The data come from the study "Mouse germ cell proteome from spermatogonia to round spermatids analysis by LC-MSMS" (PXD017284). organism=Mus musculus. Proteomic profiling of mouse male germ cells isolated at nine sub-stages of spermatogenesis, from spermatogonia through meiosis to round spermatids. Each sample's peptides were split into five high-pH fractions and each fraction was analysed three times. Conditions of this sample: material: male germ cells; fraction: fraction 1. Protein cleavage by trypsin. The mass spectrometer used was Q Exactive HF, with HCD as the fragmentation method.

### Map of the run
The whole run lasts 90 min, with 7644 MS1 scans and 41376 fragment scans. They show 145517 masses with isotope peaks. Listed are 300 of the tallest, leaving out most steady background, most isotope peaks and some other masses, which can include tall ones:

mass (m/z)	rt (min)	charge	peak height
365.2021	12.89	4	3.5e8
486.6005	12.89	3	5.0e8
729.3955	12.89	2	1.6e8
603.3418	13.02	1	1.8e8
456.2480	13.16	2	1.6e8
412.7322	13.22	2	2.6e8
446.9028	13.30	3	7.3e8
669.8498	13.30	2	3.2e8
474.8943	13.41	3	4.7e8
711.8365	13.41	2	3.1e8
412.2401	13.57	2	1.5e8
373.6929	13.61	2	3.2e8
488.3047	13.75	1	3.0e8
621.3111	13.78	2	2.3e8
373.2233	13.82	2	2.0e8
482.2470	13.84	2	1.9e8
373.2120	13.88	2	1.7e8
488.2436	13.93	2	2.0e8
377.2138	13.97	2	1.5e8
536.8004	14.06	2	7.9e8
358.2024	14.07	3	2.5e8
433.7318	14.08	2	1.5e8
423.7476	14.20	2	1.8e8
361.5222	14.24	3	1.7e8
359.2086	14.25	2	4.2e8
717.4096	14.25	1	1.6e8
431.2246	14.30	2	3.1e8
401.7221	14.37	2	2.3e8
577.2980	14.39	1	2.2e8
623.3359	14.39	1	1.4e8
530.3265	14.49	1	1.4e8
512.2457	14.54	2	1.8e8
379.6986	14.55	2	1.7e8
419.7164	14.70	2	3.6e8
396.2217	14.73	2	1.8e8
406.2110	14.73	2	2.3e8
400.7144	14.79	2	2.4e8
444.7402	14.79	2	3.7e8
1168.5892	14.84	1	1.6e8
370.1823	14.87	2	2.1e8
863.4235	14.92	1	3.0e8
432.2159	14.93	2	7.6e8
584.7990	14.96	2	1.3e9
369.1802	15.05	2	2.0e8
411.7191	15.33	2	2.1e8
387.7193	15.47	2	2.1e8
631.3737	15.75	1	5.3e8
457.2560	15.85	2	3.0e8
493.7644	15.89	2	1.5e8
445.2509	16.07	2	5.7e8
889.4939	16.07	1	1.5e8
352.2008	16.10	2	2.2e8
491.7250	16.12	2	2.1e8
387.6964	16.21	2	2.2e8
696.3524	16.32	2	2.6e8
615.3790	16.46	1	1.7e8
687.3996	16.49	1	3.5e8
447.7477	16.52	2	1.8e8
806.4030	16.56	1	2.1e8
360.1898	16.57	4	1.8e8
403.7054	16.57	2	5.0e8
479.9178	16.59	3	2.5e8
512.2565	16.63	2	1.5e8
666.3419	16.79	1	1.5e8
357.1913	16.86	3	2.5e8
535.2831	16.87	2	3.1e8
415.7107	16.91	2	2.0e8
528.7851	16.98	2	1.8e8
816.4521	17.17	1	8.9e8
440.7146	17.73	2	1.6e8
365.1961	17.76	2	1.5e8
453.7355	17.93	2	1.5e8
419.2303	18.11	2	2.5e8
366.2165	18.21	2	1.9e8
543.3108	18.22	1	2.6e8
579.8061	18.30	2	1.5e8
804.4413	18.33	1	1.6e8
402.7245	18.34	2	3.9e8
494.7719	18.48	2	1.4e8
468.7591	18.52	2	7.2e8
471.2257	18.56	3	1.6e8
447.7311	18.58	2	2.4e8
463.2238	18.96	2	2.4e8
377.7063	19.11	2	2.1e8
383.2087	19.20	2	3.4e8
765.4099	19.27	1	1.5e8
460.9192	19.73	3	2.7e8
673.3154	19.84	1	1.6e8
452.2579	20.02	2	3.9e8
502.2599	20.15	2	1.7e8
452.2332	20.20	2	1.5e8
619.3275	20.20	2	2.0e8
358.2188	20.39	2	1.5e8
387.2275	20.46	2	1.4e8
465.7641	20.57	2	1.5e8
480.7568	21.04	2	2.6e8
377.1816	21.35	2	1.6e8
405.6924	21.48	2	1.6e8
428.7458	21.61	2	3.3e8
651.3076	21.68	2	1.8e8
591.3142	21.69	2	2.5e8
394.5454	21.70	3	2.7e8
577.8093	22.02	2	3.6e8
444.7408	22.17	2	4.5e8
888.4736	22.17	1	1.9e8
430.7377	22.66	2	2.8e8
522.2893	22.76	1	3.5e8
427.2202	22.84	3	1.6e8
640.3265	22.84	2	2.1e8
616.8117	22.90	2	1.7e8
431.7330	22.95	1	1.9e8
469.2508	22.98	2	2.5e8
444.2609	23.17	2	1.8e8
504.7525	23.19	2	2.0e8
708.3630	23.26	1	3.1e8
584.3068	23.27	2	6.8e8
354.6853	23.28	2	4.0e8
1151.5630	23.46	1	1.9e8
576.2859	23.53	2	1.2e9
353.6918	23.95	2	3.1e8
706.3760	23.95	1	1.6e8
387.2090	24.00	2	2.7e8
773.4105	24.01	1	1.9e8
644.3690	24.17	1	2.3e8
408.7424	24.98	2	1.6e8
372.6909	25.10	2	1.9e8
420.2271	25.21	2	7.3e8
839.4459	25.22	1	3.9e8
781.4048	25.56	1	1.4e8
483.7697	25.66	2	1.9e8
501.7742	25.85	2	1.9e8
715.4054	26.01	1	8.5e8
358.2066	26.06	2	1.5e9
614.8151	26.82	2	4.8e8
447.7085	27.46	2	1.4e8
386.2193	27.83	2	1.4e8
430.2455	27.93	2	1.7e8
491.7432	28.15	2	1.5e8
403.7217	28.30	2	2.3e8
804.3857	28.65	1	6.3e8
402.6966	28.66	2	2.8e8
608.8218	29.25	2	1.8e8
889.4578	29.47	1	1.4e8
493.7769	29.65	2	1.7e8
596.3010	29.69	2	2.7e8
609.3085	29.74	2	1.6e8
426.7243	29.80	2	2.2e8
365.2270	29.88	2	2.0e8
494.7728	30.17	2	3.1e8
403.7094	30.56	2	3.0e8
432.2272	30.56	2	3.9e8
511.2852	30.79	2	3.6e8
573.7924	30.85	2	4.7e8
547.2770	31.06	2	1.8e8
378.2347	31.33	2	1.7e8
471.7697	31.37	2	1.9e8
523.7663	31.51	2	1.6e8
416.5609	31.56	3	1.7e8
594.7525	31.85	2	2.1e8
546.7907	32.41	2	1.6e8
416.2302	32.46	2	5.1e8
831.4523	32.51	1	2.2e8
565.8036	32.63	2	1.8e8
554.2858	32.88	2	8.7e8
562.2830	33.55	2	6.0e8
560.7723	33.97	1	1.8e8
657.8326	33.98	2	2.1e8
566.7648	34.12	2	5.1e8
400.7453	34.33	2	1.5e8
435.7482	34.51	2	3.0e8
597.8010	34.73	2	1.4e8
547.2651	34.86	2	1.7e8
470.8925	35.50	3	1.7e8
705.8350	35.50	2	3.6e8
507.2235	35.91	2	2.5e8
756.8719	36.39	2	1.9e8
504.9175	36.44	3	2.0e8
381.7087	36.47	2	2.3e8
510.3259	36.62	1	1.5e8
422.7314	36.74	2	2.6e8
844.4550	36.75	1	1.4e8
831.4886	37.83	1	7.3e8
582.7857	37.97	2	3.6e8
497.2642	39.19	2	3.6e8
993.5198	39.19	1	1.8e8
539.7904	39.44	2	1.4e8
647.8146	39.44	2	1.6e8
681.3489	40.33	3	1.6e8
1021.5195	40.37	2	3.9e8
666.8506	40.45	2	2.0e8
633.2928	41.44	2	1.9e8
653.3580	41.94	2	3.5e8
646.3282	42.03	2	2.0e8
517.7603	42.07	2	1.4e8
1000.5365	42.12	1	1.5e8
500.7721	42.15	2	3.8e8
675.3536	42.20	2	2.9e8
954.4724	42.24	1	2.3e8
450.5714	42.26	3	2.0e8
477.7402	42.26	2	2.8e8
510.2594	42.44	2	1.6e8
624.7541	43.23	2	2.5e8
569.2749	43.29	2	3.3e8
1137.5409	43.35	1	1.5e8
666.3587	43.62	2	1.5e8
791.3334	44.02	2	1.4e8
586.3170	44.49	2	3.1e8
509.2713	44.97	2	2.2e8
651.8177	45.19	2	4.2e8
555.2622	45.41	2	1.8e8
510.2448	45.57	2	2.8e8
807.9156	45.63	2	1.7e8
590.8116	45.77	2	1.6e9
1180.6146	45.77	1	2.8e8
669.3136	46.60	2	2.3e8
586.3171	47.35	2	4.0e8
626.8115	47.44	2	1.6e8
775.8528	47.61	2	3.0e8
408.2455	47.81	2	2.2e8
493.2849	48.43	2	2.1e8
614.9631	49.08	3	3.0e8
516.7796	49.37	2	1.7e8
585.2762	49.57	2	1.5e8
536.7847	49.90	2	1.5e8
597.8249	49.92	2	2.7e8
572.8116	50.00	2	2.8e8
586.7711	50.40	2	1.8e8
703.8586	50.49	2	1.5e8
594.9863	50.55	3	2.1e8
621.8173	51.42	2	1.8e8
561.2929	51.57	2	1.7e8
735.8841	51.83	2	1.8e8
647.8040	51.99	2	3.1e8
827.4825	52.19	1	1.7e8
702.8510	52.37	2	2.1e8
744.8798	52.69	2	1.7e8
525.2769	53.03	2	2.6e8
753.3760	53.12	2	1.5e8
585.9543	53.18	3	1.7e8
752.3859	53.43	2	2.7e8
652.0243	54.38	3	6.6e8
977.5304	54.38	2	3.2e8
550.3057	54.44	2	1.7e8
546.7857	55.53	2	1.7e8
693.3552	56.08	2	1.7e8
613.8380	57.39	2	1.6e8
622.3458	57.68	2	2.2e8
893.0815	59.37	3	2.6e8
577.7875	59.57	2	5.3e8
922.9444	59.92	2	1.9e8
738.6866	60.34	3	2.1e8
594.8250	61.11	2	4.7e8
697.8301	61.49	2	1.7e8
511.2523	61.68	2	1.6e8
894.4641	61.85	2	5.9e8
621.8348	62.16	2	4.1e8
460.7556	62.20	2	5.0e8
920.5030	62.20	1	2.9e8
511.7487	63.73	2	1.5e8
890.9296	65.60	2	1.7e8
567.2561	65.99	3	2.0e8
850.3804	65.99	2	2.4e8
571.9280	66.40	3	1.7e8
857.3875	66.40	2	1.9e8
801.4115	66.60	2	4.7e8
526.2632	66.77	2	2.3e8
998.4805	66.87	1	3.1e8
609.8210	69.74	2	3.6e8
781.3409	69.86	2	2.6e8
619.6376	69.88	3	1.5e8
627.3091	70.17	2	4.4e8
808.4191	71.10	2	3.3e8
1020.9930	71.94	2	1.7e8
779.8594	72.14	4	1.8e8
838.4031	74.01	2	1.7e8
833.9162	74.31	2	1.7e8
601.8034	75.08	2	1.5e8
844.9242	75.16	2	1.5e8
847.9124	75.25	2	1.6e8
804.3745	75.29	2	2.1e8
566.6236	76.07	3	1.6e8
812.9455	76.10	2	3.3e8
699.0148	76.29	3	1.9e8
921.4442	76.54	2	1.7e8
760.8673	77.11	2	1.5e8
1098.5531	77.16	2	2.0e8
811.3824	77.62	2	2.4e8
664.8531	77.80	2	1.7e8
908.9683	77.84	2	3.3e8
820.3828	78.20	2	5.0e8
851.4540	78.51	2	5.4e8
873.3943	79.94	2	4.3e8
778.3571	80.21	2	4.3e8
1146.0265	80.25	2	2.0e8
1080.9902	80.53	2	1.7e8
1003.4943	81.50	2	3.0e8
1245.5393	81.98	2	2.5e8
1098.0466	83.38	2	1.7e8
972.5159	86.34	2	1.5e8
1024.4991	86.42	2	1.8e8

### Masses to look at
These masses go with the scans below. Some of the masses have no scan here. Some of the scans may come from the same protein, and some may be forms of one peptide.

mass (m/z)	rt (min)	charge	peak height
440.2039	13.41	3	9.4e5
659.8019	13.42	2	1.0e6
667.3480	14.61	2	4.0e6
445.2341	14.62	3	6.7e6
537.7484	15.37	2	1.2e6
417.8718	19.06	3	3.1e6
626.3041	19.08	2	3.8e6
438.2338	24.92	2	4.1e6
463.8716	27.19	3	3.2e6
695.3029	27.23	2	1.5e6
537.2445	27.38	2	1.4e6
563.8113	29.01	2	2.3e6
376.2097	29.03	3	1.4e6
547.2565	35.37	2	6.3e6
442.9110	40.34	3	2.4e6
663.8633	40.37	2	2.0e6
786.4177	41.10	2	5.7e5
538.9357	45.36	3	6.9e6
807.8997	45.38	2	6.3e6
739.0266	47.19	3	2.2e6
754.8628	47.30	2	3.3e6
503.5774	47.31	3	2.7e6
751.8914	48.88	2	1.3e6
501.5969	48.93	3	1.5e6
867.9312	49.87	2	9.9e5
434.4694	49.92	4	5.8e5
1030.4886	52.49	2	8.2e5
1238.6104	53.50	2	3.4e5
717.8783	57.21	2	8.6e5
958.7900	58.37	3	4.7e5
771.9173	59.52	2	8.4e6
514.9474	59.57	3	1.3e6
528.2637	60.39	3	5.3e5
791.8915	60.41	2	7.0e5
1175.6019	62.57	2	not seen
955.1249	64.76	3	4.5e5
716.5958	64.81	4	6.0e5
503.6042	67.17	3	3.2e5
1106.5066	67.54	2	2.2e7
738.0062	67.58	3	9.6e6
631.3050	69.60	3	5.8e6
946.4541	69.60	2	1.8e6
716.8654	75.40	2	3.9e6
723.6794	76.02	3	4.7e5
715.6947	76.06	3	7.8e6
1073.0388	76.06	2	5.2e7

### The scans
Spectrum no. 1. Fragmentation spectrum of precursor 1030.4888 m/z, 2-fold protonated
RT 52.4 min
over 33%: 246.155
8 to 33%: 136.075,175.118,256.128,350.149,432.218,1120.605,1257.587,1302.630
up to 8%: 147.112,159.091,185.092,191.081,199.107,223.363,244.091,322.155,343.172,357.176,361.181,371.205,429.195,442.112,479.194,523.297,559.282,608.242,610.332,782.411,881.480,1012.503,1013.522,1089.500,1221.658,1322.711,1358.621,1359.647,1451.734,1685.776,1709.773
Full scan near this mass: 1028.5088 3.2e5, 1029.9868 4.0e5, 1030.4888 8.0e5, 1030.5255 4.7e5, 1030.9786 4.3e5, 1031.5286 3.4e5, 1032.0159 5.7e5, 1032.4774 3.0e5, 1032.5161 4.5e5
Annotated peaks: 175.118 y1 +R | 523.297 y5 | 610.332 y6 +S | 782.411 y8 +AT | 881.480 y9 +V | 1120.605 y12 +PAA | 1221.658 y13 +T | 1322.711 y14 +T | 1451.734 y15 +E | 350.149 b2 +YW | 479.194 b3 +E | 608.242 b4 +E | 322.155 a2 | 357.176 internal ATSP | 429.195 internal ETTP | 136.075 immonium Y | 159.091 immonium W
Proposed peptide: YWEEETTPAAVATSPGPPR via the M+1 peak
Est. probability: 99%

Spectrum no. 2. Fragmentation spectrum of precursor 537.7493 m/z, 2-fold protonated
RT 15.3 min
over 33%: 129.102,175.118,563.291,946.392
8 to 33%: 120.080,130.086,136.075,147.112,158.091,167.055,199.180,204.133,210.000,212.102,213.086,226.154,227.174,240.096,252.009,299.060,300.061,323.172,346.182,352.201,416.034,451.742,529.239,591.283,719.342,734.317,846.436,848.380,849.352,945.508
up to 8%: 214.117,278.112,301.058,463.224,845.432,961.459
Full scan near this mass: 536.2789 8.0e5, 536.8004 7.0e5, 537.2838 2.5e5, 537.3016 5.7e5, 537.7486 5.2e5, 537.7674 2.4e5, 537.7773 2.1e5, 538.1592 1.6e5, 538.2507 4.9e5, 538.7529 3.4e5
Annotated peaks: 175.118 y1 +R | 346.182 y3 +GN | 734.317 y6 +SWD | 849.352 y7 +D | 946.392 y8 +P | 226.154 b2 +KP | 158.091 y1-NH3 | 323.172 b3-H2O | 529.239 precursor-NH3²⁺
Proposed peptide: KPDSWDGNR
Est. probability: 99%

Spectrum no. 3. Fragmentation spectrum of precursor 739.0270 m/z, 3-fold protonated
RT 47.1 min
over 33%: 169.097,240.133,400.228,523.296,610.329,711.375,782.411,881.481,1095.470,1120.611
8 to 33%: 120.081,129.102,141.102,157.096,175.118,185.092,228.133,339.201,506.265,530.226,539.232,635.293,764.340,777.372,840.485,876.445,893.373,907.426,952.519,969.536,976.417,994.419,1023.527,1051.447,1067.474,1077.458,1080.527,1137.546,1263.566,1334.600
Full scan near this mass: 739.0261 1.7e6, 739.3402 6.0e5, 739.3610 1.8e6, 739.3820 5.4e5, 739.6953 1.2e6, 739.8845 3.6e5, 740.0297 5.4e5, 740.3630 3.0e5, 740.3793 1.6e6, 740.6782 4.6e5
Annotated peaks: 175.118 y1 +R | 523.296 y5 | 610.329 y6 +S | 711.375 y7 +T | 782.411 y8 +A | 881.481 y9 +V | 952.519 y10 +A | 1120.611 y12 +PA | 635.293 b4 | 764.340 b5 +E | 893.373 b6 +E | 994.419 b7 +T | 1095.470 b8 +T | 1263.566 b10 +PA | 1334.600 b11 +A | 506.265 y5-NH3 | 976.417 b7-H2O | 1077.458 b8-H2O | 539.232 b8-H2O²⁺ | 1067.474 a8 | 141.102 internal PA-CO | 157.096 internal SP-CO | 169.097 internal PA | 185.092 internal SP | 240.133 internal PAA | 339.201 internal PAAV
Proposed peptide: RYWEEETTPAAVATSPGPPR
Est. probability: 99%

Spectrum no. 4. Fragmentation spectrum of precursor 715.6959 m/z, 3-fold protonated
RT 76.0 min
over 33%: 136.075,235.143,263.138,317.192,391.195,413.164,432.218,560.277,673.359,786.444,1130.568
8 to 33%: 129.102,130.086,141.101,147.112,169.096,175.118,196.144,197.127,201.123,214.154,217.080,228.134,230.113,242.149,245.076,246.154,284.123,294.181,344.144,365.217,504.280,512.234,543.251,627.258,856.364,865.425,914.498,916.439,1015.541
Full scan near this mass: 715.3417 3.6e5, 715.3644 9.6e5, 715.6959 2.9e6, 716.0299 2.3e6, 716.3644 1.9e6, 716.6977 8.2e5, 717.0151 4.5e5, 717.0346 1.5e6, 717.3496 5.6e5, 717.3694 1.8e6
Annotated peaks: 175.118 y1 +R | 246.154 y2 +A | 317.192 y3 +A | 432.218 y4 +D | 560.277 y5 +Q | 673.359 y6 +L | 786.444 y7 +L | 914.498 y8 +Q | 1015.541 y9 +T | 1130.568 y10 +D | 263.138 b2 +YV | 391.195 b3 +Q | 504.280 b4 +L | 916.439 b8 | 543.251 y5-NH3 | 235.143 a2 | 141.101 internal PA-CO | 169.096 internal PA | 214.154 internal QL-CO | 217.080 internal DT | 228.134 internal VQ | 230.113 internal TQ | 242.149 internal QL | 245.076 internal DE | 284.123 internal PAD | 344.144 internal DEV | 413.164 internal PADE | 512.234 internal PADEV | 627.258 internal PADEVD | 136.075 immonium Y
Proposed peptide: YVQLPADEVDTQLLQDAAR
Est. probability: 99%

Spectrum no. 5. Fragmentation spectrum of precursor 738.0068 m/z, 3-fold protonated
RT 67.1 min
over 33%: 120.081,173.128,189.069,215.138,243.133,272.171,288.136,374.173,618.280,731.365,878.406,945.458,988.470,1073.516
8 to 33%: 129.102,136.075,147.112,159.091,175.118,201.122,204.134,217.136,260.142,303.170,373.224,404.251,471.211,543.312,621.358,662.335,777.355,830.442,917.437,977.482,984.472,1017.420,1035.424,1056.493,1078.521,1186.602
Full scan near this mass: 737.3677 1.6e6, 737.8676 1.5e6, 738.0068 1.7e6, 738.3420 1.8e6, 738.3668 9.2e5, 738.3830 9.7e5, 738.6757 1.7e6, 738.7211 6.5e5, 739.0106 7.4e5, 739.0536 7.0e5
Annotated peaks: 147.112 y1 +K | 204.134 y2 +G | 404.251 y4 +TV | 662.335 y6 +EE | 777.355 y7 +D | 878.406 y8 +T | 977.482 y9 +V | 1078.521 y10 +T | 471.211 b3 +WFH | 618.280 b4 +F | 1035.424 b8 | 129.102 y1-H2O | 1017.420 b8-H2O | 120.081 immonium F | 159.091 immonium W
Proposed peptide: WFHFNDSTVTVTDEETVGK
Est. probability: 99%
Likely interfering peptide: MGVIQDVLGEEQR, charge 2, m/z 737.37; its peaks: 175.118 y1 | 189.069 b2 | 288.136 b3 | 731.365 y6 | 945.458 y8 | 1073.516 y9 | 1186.602 y10

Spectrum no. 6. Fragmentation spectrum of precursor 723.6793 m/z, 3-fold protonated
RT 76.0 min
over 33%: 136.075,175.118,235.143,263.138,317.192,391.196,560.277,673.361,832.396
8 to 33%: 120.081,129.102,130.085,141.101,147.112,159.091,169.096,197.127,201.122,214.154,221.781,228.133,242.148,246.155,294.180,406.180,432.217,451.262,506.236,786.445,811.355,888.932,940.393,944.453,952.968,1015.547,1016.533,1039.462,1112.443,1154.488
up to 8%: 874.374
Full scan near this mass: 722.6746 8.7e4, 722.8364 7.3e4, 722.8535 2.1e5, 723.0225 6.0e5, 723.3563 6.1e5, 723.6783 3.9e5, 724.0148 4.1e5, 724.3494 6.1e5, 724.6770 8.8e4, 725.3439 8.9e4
Against scan 4, the neutral mass is about 23.95 Da heavier. The peaks in common include that scan's y1, y2, y3, y4, y5, y6, y7 and y9. Moved by the same mass: that scan's b8 to 940.393.
Annotated peaks: 175.118 y1 +R | 246.155 y2 +A | 317.192 y3 +A | 432.217 y4 +D | 560.277 y5 +Q | 673.361 y6 +L | 786.445 y7 +L | 1015.547 y9 +TQ | 263.138 b2 +YV | 391.196 b3 +Q | 811.355 b7 | 940.393 b8 +E | 1039.462 b9 +V | 1154.488 b10 +D | 235.143 a2 | 141.101 internal PA-CO | 169.096 internal PA | 214.154 internal QL-CO | 228.133 internal VQ | 242.148 internal QL | 136.075 immonium Y
Proposed peptide: YVQLPADEVDTQLLQDAAR with an aluminium ion in place of three protons (+23.958 Da) (unlocalised)
Est. probability: 90%

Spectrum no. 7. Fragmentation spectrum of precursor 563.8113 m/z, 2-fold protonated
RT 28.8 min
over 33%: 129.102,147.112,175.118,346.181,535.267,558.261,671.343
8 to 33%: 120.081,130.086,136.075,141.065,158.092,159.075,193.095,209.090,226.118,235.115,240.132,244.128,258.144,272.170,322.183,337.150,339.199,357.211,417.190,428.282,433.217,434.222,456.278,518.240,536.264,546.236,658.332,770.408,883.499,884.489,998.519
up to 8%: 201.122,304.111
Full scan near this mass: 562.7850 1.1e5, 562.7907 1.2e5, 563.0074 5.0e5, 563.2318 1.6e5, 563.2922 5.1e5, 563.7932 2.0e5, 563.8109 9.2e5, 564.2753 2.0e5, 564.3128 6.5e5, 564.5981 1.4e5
Annotated peaks: 175.118 y1 +R | 346.181 y3 +GN | 558.261 y5 +PD | 671.343 y6 +L | 770.408 y7 +V | 883.499 y8 +L | 998.519 y9 +D | 244.128 b2 +KD | 357.211 b3 +L | 456.278 b4 +V | 158.092 y1-NH3 | 226.118 b2-H2O | 339.199 b3-H2O | 428.282 a4
Proposed peptide: KDLVLPDGNR
Est. probability: 99%

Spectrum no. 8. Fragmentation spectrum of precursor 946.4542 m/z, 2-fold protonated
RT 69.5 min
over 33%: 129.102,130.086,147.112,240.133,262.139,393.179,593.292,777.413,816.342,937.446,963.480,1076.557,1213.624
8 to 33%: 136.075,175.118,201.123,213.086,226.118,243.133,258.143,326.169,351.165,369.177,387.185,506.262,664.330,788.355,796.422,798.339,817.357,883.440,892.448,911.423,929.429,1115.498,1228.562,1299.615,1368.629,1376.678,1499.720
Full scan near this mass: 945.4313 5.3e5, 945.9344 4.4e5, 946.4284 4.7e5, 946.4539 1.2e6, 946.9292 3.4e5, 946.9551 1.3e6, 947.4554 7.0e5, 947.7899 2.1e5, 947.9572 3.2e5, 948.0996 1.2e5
Annotated peaks: 147.112 y1 +K | 262.139 y2 +D | 393.179 y3 +M | 506.262 y4 +L | 593.292 y5 +S | 664.330 y6 +A | 777.413 y7 +L | 892.448 y8 +D | 963.480 y9 +A | 1076.557 y10 +L | 1213.624 y11 +H | 1376.678 y12 +Y | 258.143 b2 +EK | 387.185 b3 +E | 816.342 b6 +EYH | 929.429 b7 +L | 1115.498 b9 +AD | 1299.615 b11 +LA | 1499.720 b13 +SL | 129.102 y1-H2O | 130.086 y1-NH3 | 240.133 b2-H2O | 369.177 b3-H2O | 798.339 b6-H2O | 911.423 b7-H2O | 1368.629 b12-H2O | 788.355 a6 | 937.446 precursor-H2O²⁺ | 201.123 internal SL | 136.075 immonium Y
Proposed peptide: EKEEYHLADLASLMDK
Est. probability: 99%

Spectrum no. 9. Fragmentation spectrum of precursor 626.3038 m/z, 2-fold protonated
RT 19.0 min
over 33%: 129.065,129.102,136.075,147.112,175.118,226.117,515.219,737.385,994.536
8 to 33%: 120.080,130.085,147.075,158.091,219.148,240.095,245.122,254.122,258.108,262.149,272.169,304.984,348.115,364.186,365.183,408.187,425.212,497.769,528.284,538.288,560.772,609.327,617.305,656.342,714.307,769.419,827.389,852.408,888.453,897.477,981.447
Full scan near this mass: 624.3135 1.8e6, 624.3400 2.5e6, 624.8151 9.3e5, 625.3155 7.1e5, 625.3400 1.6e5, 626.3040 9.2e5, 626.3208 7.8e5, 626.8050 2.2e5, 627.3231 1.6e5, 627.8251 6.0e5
Annotated peaks: 175.118 y1 +R | 262.149 y2 +S | 425.212 y3 +Y | 538.288 y4 +L | 609.327 y5 +A | 737.385 y6 +Q | 852.408 y7 +D | 981.447 y8 +E | 515.219 b5 | 258.108 b5²⁺ | 714.307 b7 +QA | 827.389 b8 +L | 158.091 y1-NH3 | 245.122 y2-NH3 | 408.187 y3-NH3 | 560.772 y9-NH3²⁺ | 254.122 b3-NH3 | 617.305 precursor-H2O²⁺ | 136.075 immonium Y
Proposed peptide: GGREDQALYSR
Est. probability: 99%

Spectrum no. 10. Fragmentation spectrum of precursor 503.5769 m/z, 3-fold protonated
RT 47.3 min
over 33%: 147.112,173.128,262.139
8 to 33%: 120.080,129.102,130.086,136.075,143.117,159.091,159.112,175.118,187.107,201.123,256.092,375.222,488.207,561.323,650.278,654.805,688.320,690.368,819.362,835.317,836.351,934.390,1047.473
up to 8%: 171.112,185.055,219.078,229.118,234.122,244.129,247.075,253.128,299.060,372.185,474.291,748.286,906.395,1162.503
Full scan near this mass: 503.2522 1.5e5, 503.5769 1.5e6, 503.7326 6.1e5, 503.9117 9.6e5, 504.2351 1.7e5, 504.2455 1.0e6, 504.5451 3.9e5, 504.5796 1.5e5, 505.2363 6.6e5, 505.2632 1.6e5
Annotated peaks: 147.112 y1 +K | 262.139 y2 +D | 375.222 y3 +L | 474.291 y4 +V | 561.323 y5 +S | 690.368 y6 +E | 654.805 y11²⁺ | 201.123 b2 +SL | 688.320 b6 | 819.362 b7 +M | 129.102 y1-H2O | 130.086 y1-NH3 | 244.129 y2-H2O | 173.128 a2 | 159.112 internal SV-CO | 187.107 internal SV | 219.078 internal DM-CO | 229.118 internal LD | 247.075 internal DM | 488.207 internal SRED
Proposed peptide: SLSREDMESVLDK
Est. probability: 99%

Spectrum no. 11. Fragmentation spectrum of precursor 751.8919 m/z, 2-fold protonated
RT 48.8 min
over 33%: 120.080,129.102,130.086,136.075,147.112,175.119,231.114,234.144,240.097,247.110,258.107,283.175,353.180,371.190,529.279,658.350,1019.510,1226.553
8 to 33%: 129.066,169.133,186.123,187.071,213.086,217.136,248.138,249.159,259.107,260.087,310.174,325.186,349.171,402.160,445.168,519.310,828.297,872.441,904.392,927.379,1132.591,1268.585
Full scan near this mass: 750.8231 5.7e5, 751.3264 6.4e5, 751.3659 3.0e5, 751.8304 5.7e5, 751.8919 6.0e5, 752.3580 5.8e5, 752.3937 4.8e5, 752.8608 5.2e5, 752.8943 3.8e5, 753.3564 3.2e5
Annotated peaks: 147.112 y1 +K | 234.144 y2 +S | 519.310 y5 +TAL | 872.441 y8 +SHE | 1019.510 y9 +F | 1132.591 y10 +L | 258.107 b2 +EQ | 371.190 b3 +L | 129.102 y1-H2O | 130.086 y1-NH3 | 240.097 b2-H2O | 353.180 b3-H2O | 120.080 immonium F
Proposed peptide: EQLLFSHETALSK
Est. probability: 99%

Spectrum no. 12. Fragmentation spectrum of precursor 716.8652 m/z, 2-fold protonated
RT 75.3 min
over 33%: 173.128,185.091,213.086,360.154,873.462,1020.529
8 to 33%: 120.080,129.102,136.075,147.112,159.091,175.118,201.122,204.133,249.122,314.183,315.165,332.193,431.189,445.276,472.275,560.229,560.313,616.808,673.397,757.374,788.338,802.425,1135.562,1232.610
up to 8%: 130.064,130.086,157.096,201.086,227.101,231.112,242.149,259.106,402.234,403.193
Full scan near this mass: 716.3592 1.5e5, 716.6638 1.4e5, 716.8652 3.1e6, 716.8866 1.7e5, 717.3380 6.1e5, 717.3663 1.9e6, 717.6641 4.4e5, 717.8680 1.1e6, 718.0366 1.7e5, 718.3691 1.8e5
Annotated peaks: 147.112 y1 +K | 204.133 y2 +G | 332.193 y3 +Q | 445.276 y4 +L | 802.425 y7 +ELD | 873.462 y8 +A | 1020.529 y9 +F | 1135.562 y10 +D | 1232.610 y11 +P | 616.808 y11²⁺ | 201.122 b2 +SL | 129.102 y1-H2O | 130.086 y1-NH3 | 314.183 y3-H2O | 315.165 y3-NH3 | 173.128 a2 | 185.091 internal PD-CO | 201.086 internal AE | 213.086 internal PD | 242.149 internal LQ | 360.154 internal PDF | 431.189 internal PDFA | 560.229 internal PDFAE | 120.080 immonium F
Proposed peptide: SLPDFAELDLQGK
Est. probability: 99%

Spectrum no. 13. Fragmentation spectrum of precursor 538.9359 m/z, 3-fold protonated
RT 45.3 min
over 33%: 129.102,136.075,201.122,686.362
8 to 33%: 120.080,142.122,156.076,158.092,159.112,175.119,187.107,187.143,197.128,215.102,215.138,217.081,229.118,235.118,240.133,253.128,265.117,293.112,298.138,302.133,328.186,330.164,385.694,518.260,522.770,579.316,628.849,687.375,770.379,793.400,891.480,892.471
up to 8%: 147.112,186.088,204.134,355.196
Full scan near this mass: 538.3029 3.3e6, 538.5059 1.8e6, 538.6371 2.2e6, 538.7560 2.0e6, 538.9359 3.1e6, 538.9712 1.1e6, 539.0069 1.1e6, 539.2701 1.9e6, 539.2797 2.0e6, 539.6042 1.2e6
Annotated peaks: 156.076 y1 +H | 253.128 y2 +P | 770.379 y6 | 385.694 y6²⁺ | 215.138 b2 +LT | 330.164 b3 +D | 235.118 y2-H2O | 197.128 b2-H2O | 187.143 a2 | 355.196 internal PEK | 518.260 internal PEKY | 136.075 immonium Y
Proposed peptide: LTDISVTDPEKYPH
Est. probability: 85%

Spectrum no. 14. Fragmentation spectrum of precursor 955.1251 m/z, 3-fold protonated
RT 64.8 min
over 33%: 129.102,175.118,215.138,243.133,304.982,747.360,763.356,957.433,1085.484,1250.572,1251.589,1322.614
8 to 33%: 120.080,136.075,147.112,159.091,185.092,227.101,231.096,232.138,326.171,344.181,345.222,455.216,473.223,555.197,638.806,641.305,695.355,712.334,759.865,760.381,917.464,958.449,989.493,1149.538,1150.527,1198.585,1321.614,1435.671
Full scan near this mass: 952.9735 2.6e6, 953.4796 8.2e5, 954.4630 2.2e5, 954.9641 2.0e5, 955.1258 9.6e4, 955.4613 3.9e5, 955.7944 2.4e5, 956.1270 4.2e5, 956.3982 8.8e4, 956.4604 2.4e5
Annotated peaks: 175.118 y1 +R | 763.356 y7 | 957.433 y9 +GH | 1085.484 y10 +Q | 1198.585 y11 +I | 641.305 b5 | 712.334 b6 +A | 638.806 b11²⁺ | 695.355 b12²⁺ +L | 759.865 b13²⁺ +E | 1150.527 b20-NH3²⁺ | 120.080 immonium F
Proposed peptide: IDFQHAHGLQELEFIQGHSETEAAR
Est. probability: 90%

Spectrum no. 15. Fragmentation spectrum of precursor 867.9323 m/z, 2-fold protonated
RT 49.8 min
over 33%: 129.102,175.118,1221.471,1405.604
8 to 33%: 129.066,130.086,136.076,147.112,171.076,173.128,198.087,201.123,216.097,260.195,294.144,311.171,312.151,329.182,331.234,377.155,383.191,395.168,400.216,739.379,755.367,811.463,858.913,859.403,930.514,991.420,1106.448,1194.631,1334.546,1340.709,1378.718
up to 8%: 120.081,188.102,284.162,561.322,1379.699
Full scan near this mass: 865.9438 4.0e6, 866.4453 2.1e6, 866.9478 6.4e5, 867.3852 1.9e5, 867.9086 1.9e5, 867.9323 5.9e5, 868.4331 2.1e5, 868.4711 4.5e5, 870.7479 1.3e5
Annotated peaks: 147.112 y1 +K | 260.195 y2 +L | 331.234 y3 +A | 561.322 y5 +TE | 811.463 y7 +HL | 1340.709 y12 | 739.379 y13²⁺ +H | 395.168 b3 +EQH | 129.102 y1-H2O | 130.086 y1-NH3 | 377.155 b3-H2O
Proposed peptide: EQHGTEIEHLTEALK
Est. probability: 99%

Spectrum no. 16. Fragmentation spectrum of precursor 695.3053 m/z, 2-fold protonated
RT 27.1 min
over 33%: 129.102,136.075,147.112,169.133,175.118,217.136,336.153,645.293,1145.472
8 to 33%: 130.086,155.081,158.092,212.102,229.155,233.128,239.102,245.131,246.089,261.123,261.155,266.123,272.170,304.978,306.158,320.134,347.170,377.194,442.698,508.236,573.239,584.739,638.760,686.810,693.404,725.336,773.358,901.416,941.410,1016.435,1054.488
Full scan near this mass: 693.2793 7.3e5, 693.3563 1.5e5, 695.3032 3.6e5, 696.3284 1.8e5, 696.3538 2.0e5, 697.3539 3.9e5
Annotated peaks: 175.118 y1 +R | 306.158 y2 +M | 377.194 y3 +A | 508.236 y4 +M | 645.293 y5 +H | 773.358 y6 +Q | 901.416 y7 +Q | 1016.435 y8 +D | 1145.472 y9 +E | 573.239 y9²⁺ | 638.760 y10²⁺ +M | 245.131 b2 +LM | 158.092 y1-NH3 | 442.698 y7-NH3²⁺ | 217.136 a2 | 266.123 internal QH
Proposed peptide: LMEDQQHMAMR
Est. probability: 99%

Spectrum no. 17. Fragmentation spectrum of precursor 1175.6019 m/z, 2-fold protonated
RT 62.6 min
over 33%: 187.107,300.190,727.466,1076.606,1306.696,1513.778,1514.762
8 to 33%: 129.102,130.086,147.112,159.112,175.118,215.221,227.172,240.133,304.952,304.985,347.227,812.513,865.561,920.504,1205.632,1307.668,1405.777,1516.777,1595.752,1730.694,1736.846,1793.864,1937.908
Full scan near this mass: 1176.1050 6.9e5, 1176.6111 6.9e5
Annotated peaks: 147.112 y1 +K | 347.227 y3 +SI | 727.466 y7 | 1076.606 y10 +PDH | 1205.632 y11 +E | 1306.696 y12 +T | 1405.777 y13 +V | 1736.846 y16 +DSE | 1793.864 y17 +G | 1937.908 y19 +GS | 187.107 b2 +SV | 300.190 b3 +L | 129.102 y1-H2O | 130.086 y1-NH3 | 1516.777 y14-H2O | 159.112 a2 | 227.172 internal LL
Proposed peptide: SVLLGSGDSEVTEPDHPVLASIK
Est. probability: 99%

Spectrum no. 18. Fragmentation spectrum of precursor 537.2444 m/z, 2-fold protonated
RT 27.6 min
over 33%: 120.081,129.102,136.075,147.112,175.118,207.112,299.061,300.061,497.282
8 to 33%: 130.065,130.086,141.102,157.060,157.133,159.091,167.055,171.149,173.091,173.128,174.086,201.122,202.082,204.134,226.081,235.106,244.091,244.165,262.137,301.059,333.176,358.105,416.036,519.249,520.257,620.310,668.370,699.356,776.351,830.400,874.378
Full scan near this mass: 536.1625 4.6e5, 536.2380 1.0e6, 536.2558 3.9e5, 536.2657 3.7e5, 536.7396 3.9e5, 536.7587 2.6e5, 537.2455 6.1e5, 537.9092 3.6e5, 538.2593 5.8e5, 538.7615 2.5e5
Annotated peaks: 175.118 y1 +R | 497.282 y5 | 699.356 y7 +AM | 830.400 y8 +M | 244.091 b2 +QD | 226.081 b2-H2O | 358.105 b3-NH3
Proposed peptide: QDMAMPPGAR
Est. probability: 80%

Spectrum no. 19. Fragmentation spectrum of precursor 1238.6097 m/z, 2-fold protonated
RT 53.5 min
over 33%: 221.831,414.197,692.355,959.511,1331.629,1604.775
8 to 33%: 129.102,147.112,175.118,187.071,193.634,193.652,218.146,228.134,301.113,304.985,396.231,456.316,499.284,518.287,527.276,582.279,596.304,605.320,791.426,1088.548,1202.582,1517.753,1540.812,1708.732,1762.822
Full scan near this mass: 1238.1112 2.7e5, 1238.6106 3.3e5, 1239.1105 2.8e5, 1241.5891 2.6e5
Annotated peaks: 147.112 y1 +K | 218.146 y2 +A | 518.287 y5 +ATQ | 605.320 y6 +S | 692.355 y7 +S | 791.426 y8 +V | 959.511 y10 +PA | 1088.548 y11 +E | 1202.582 y12 +N | 1331.629 y13 +E | 1517.753 y15 +SV | 1604.775 y16 +S | 1762.822 y18 +SA | 414.197 b4 | 527.276 b5 +L | 129.102 y1-H2O | 596.304 b6-H2O | 499.284 a5 | 187.071 internal GE | 228.134 internal NL | 301.113 internal GEN
Proposed peptide: IGENLSVSASSVENEPAVSSATQAK via the M+1 peak
Est. probability: 99%

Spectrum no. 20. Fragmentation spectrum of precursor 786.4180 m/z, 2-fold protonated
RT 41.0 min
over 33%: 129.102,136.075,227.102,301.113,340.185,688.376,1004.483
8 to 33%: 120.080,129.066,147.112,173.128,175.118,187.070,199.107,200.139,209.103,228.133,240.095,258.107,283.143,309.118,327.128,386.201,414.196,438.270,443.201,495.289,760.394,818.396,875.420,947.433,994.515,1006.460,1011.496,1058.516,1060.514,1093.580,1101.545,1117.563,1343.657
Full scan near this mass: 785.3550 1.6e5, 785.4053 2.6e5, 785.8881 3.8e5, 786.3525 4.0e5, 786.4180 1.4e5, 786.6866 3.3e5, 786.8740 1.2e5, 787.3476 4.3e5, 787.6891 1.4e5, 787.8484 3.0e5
Annotated peaks: 147.112 y1 +K | 1004.483 y9 | 1117.563 y10 +L | 1343.657 y12 +PE | 129.102 y1-H2O
Proposed peptide: KVPELPLTNSEESK via the M+1 peak
Est. probability: 80%

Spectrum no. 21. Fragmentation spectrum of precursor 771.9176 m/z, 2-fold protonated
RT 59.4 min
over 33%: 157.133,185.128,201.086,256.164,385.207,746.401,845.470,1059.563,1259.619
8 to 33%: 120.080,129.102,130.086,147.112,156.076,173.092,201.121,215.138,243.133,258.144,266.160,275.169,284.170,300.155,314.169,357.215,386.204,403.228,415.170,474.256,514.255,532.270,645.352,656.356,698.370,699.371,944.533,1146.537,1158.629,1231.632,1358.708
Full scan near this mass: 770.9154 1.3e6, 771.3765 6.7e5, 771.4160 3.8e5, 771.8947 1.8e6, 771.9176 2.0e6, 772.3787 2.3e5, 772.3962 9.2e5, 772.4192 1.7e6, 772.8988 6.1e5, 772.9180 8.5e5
Annotated peaks: 147.112 y1 +K | 275.169 y2 +Q | 403.228 y3 +Q | 532.270 y4 +E | 645.352 y5 +L | 746.401 y6 +T | 845.470 y7 +V | 944.533 y8 +V | 1059.563 y9 +D | 1158.629 y10 +V | 1358.708 y12 +AE | 185.128 b2 +AL | 256.164 b3 +A | 385.207 b4 +E | 698.370 b7 +VDV | 129.102 y1-H2O | 130.086 y1-NH3 | 258.144 y2-NH3 | 386.204 y3-NH3 | 514.255 y4-H2O | 157.133 a2 | 173.092 internal AE-CO | 201.086 internal AE | 201.121 internal VT | 215.138 internal TL | 243.133 internal LE | 300.155 internal AEV | 314.169 internal LAE
Proposed peptide: ALAEVDVVTLEQQK
Est. probability: 99%

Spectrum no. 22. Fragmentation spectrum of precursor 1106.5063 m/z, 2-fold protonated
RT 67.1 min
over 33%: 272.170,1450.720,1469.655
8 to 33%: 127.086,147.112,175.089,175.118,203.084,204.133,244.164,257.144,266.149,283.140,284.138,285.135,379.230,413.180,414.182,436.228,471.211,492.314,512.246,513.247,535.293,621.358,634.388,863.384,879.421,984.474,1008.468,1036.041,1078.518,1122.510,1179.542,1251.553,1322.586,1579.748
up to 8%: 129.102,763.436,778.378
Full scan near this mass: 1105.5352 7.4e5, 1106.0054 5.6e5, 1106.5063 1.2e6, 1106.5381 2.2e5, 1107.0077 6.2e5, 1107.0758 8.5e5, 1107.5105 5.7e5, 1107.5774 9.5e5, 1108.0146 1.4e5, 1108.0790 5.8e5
Annotated peaks: 175.118 y1 +R | 436.228 y3 +NF | 535.293 y4 +V | 778.378 y6 +NE | 879.421 y7 +T | 1008.468 y8 +E | 1122.510 y9 +N | 1251.553 y10 +E | 1322.586 y11 +A | 1469.655 y12 +F | 203.084 b2 +AM | 175.089 a2 | 283.140 internal PGQ
Proposed peptide: AMLSGPGQFAENETNEVNFR via the M+1 peak
Est. probability: 90%

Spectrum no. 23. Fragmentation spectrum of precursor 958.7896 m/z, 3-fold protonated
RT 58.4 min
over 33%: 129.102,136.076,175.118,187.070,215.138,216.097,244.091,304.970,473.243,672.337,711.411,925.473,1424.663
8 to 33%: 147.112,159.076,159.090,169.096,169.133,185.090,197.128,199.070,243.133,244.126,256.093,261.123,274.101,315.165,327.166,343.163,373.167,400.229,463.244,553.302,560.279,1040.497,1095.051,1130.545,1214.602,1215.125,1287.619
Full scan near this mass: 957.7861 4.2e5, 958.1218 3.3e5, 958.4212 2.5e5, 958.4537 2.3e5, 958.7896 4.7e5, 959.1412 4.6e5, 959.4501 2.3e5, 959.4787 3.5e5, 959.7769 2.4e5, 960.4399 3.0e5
Annotated peaks: 175.118 y1 +R | 473.243 y4 +PNS | 672.337 y6 +AQ | 925.473 y9 +PGV | 463.244 y9²⁺ | 1040.497 y10 +D | 243.133 b2 +EL | 215.138 a2
Proposed peptide: ELLTSDSPPHNDIMSPVDPGVAQPNSR via the M+1 peak
Est. probability: 55%

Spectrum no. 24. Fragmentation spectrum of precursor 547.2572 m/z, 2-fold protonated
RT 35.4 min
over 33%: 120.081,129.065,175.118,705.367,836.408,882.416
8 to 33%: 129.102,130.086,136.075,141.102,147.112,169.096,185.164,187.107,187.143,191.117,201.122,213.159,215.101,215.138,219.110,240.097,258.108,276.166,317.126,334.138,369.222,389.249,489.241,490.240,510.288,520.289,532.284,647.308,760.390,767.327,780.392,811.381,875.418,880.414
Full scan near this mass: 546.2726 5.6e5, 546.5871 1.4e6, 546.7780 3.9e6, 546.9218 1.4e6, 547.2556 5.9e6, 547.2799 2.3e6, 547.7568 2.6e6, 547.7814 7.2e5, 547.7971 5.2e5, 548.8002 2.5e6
Annotated peaks: 175.118 y1 +R | 276.166 y2 +T | 389.249 y3 +L | 520.289 y4 +M | 705.367 y6 +GQ | 836.408 y7 +M | 258.108 b2 +EQ | 240.097 b2-H2O | 317.126 internal QMG
Proposed peptide: EQMGQMLTR
Est. probability: 99%

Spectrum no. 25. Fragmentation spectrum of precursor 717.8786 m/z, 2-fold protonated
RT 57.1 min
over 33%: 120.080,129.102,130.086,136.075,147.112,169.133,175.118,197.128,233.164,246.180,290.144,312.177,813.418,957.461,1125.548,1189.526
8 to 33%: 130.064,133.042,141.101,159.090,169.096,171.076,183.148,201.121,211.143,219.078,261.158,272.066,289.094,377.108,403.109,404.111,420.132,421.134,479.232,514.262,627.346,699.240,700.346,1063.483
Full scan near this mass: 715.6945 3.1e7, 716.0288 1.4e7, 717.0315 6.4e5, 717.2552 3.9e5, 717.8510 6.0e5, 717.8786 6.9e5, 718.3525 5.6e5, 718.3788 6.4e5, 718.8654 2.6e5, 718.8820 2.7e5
Annotated peaks: 175.118 y1 +R | 290.144 y2 +D | 957.461 y8 | 479.232 y8²⁺ | 1125.548 y10 +PA | 197.128 b2 +VP | 169.133 a2
Proposed peptide: VPIPAPNEVLN[Deamidated]DR
Est. probability: 80%

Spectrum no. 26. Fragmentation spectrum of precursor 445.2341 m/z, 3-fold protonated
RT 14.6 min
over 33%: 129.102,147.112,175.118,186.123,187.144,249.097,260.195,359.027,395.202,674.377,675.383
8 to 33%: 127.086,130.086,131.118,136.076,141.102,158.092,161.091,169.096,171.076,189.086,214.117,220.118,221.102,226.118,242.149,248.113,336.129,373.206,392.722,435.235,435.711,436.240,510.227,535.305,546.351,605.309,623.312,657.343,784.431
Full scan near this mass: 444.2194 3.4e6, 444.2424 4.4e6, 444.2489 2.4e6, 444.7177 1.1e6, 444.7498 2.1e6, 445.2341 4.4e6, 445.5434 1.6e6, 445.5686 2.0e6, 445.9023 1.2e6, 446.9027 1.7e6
Annotated peaks: 147.112 y1 +K | 260.195 y2 +L | 605.309 y5 +TED | 242.149 b2 +LQ | 129.102 y1-H2O | 130.086 y1-NH3
Proposed peptide: LQSTGNKTEDLK
Est. probability: 90%

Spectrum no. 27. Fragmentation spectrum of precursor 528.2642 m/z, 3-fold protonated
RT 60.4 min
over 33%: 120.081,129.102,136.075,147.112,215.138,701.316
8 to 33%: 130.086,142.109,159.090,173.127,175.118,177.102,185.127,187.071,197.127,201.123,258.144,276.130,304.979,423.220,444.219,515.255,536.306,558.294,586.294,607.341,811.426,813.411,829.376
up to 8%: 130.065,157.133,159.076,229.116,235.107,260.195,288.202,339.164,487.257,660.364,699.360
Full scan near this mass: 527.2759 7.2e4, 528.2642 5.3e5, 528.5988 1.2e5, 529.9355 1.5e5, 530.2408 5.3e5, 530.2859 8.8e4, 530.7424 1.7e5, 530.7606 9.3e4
Annotated peaks: 147.112 y1 +K | 423.220 y3 +FE | 536.306 y4 +L | 607.341 y5 +A | 811.426 y7 +GF | 444.219 b4 | 515.255 b5 +A | 586.294 b6 +A | 701.316 b7 +D | 829.376 b9 +AG | 129.102 y1-H2O | 130.086 y1-NH3 | 258.144 y2-H2O | 487.257 a5 | 558.294 a6 | 157.133 internal AL-CO | 159.076 internal SA | 185.127 internal AL | 187.071 internal AD | 120.081 immonium F
Proposed peptide: RESAAADAGFALFEK
Est. probability: 99%

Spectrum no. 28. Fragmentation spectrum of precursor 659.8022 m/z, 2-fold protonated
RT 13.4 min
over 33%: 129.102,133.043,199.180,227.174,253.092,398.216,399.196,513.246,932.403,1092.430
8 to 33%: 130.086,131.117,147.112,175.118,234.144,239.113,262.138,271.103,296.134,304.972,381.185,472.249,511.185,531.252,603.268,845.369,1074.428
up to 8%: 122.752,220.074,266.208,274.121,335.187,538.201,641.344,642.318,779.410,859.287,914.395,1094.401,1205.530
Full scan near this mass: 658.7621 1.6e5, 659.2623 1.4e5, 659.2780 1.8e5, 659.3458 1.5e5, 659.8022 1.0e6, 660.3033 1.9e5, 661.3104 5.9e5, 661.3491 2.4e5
Annotated peaks: 147.112 y1 +K | 234.144 y2 +S | 335.187 y3 +T | 472.249 y4 +H | 845.369 y8 | 932.403 y9 +S | 1092.430 y10 +C[Carbamidomethyl] | 1205.530 y11 +L | 603.268 y11²⁺ | 227.174 b2 +IL | 531.252 b5 +C[Carbamidomethyl]SG | 129.102 y1-H2O | 130.086 y1-NH3 | 914.395 y9-H2O | 1074.428 y10-H2O | 538.201 y10-NH3²⁺ | 513.246 b5-H2O | 199.180 a2 | 239.113 internal HT | 253.092 internal DH | 274.121 internal LC[Carbamidomethyl] | 133.043 immonium C(cam)
Proposed peptide: ILC[Carbamidomethyl]SGSNDHTSK
Est. probability: 99%

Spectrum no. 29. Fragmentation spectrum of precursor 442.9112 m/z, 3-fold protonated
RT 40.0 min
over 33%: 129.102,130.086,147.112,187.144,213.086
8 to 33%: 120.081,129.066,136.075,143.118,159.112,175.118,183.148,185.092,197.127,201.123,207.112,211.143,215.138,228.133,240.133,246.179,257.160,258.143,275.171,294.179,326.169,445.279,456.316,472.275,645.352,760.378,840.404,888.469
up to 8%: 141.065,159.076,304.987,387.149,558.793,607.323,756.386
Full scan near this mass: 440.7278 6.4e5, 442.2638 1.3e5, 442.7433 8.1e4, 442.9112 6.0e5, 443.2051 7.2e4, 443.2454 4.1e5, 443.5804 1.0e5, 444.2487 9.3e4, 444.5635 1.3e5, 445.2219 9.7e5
Annotated peaks: 147.112 y1 +K | 275.171 y2 +Q | 445.279 y4 +AV | 645.352 y6 +AE | 760.378 y7 +D | 888.469 y8 +K | 558.793 y10²⁺ +DL | 607.323 y11²⁺ +P | 211.143 b2 +LP | 326.169 b3 +D | 129.102 y1-H2O | 130.086 y1-NH3 | 257.160 y2-H2O | 258.143 y2-NH3 | 183.148 a2 | 387.149 internal DAEA
Proposed peptide: LPDLKDAEAVQK
Est. probability: 99%

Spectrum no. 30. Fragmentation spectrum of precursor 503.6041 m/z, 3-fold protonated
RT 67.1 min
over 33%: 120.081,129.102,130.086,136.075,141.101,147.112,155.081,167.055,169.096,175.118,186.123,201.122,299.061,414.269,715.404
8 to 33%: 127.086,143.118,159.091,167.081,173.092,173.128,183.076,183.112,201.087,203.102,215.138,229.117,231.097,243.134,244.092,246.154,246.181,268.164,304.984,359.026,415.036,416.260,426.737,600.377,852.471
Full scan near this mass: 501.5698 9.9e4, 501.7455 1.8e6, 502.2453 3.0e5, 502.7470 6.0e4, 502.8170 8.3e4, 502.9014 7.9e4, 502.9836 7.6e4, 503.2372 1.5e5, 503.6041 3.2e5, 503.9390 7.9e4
Annotated peaks: 175.118 y1 +R | 416.260 y3 +QI | 600.377 y5 +AL | 715.404 y6 +D | 852.471 y7 +H | 426.737 y7²⁺ | 201.087 b2 +EA | 183.076 b2-H2O | 173.092 a2
Proposed peptide: EATELLHDALQIR
Est. probability: 99%

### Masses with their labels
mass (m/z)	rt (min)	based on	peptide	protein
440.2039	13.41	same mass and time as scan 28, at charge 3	ILC[Carbamidomethyl]SGSNDHTSK	Wdr33
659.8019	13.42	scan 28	ILC[Carbamidomethyl]SGSNDHTSK	Wdr33
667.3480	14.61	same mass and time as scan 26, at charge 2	LQSTGNKTEDLK	Zfr
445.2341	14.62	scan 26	LQSTGNKTEDLK	Zfr
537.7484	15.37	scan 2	KPDSWDGNR	Wdr33
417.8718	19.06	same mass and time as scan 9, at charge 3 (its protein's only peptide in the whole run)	GGREDQALYSR	Dnph1 (rests on one peptide)
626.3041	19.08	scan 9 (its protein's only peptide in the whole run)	GGREDQALYSR	Dnph1 (rests on one peptide)
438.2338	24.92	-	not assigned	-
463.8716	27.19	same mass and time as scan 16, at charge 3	LMEDQQHMAMR	Rfx1
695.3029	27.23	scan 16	LMEDQQHMAMR	Rfx1
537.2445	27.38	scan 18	QDMAMPPGAR (uncertain)	Wdr46, if the peptide is right
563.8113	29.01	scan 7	KDLVLPDGNR	Rbm5
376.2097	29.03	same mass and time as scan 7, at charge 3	KDLVLPDGNR	Rbm5
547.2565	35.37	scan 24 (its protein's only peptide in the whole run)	EQMGQMLTR	Qrich1 (rests on one peptide)
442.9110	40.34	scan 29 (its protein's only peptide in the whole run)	LPDLKDAEAVQK	Tomm20 (rests on one peptide)
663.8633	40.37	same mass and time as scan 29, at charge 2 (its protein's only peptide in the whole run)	LPDLKDAEAVQK	Tomm20 (rests on one peptide)
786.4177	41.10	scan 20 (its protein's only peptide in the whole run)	KVPELPLTNSEESK via the M+1 peak (uncertain)	Ice2, if the peptide is right (rests on one peptide)
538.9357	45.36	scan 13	LTDISVTDPEKYPH	Lsm2
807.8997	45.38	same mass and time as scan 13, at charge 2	LTDISVTDPEKYPH	Lsm2
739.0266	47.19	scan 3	RYWEEETTPAAVATSPGPPR	Wdr46
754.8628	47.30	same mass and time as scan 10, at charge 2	SLSREDMESVLDK	Srpra
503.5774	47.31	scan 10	SLSREDMESVLDK	Srpra
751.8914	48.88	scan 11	EQLLFSHETALSK	Ccdc138
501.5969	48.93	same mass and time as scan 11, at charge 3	EQLLFSHETALSK	Ccdc138
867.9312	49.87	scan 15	EQHGTEIEHLTEALK	Ccdc138
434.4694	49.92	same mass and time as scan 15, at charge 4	EQHGTEIEHLTEALK	Ccdc138
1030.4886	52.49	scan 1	YWEEETTPAAVATSPGPPR via the M+1 peak	Wdr46
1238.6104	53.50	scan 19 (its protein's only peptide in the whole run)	IGENLSVSASSVENEPAVSSATQAK via the M+1 peak	Ice2 (rests on one peptide)
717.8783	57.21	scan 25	VPIPAPNEVLN[Deamidated]DR (uncertain)	Wdr33, if the peptide is right
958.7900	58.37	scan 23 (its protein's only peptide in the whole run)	ELLTSDSPPHNDIMSPVDPGVAQPNSR via the M+1 peak (uncertain)	Foxo1, if the peptide is right (rests on one peptide)
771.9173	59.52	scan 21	ALAEVDVVTLEQQK	Wdr46
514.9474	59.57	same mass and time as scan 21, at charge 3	ALAEVDVVTLEQQK	Wdr46
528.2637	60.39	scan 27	RESAAADAGFALFEK	Rbm5
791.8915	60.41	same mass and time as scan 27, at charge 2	RESAAADAGFALFEK	Rbm5
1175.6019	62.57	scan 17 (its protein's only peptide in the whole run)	SVLLGSGDSEVTEPDHPVLASIK	Zbtb2 (rests on one peptide)
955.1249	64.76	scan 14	IDFQHAHGLQELEFIQGHSETEAAR	Znf451
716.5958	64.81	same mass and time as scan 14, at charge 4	IDFQHAHGLQELEFIQGHSETEAAR	Znf451
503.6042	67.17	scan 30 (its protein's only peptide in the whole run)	EATELLHDALQIR	Klc3 (rests on one peptide)
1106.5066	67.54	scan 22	AMLSGPGQFAENETNEVNFR via the M+1 peak	Eloc
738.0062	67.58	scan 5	WFHFNDSTVTVTDEETVGK	Usp3
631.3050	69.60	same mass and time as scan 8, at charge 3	EKEEYHLADLASLMDK	Mrps27
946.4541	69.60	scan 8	EKEEYHLADLASLMDK	Mrps27
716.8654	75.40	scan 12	SLPDFAELDLQGK	Rfx1
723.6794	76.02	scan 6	YVQLPADEVDTQLLQDAAR with an aluminium ion in place of three protons (+23.958 Da); the site is not settled	Lsm2
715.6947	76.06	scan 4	YVQLPADEVDTQLLQDAAR	Lsm2
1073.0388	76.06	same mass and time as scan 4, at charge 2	YVQLPADEVDTQLLQDAAR	Lsm2

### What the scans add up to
- Scans 1, 3 and 21: 3 peptides of WD repeat-containing protein 46 (Wdr46, Q9Z0H1). These scans cover residues 27-46 and 519-532 of its 622 residues. Scan 18 may belong here too.
- Scans 2 and 28: 2 peptides of pre-mRNA 3' end processing protein WDR33 (Wdr33, Q8K4P0). These scans cover residues 389-400 and 1172-1180 of its 1330 residues. Scan 25 may belong here too.
- Scans 4, 6 and 13: 2 peptides of U6 snRNA-associated Sm-like protein LSm2 (Lsm2, O35900). These scans cover residues 40-53 and 69-87 of its 95 residues.
- Scans 7 and 27: 2 peptides of RNA-binding protein 5 (Rbm5, Q91YE7). These scans cover residues 318-327 and 574-588 of its 815 residues.
- Scans 11 and 15: 2 peptides of Coiled-coil domain-containing protein 138 (Ccdc138, Q0VF22). These scans cover residues 232-244 and 261-275 of its 680 residues.
- Scans 12 and 16: 2 peptides of MHC class II regulatory factor RFX1 (Rfx1, P48377). These scans cover residues 505-515 and 566-578 of its 963 residues.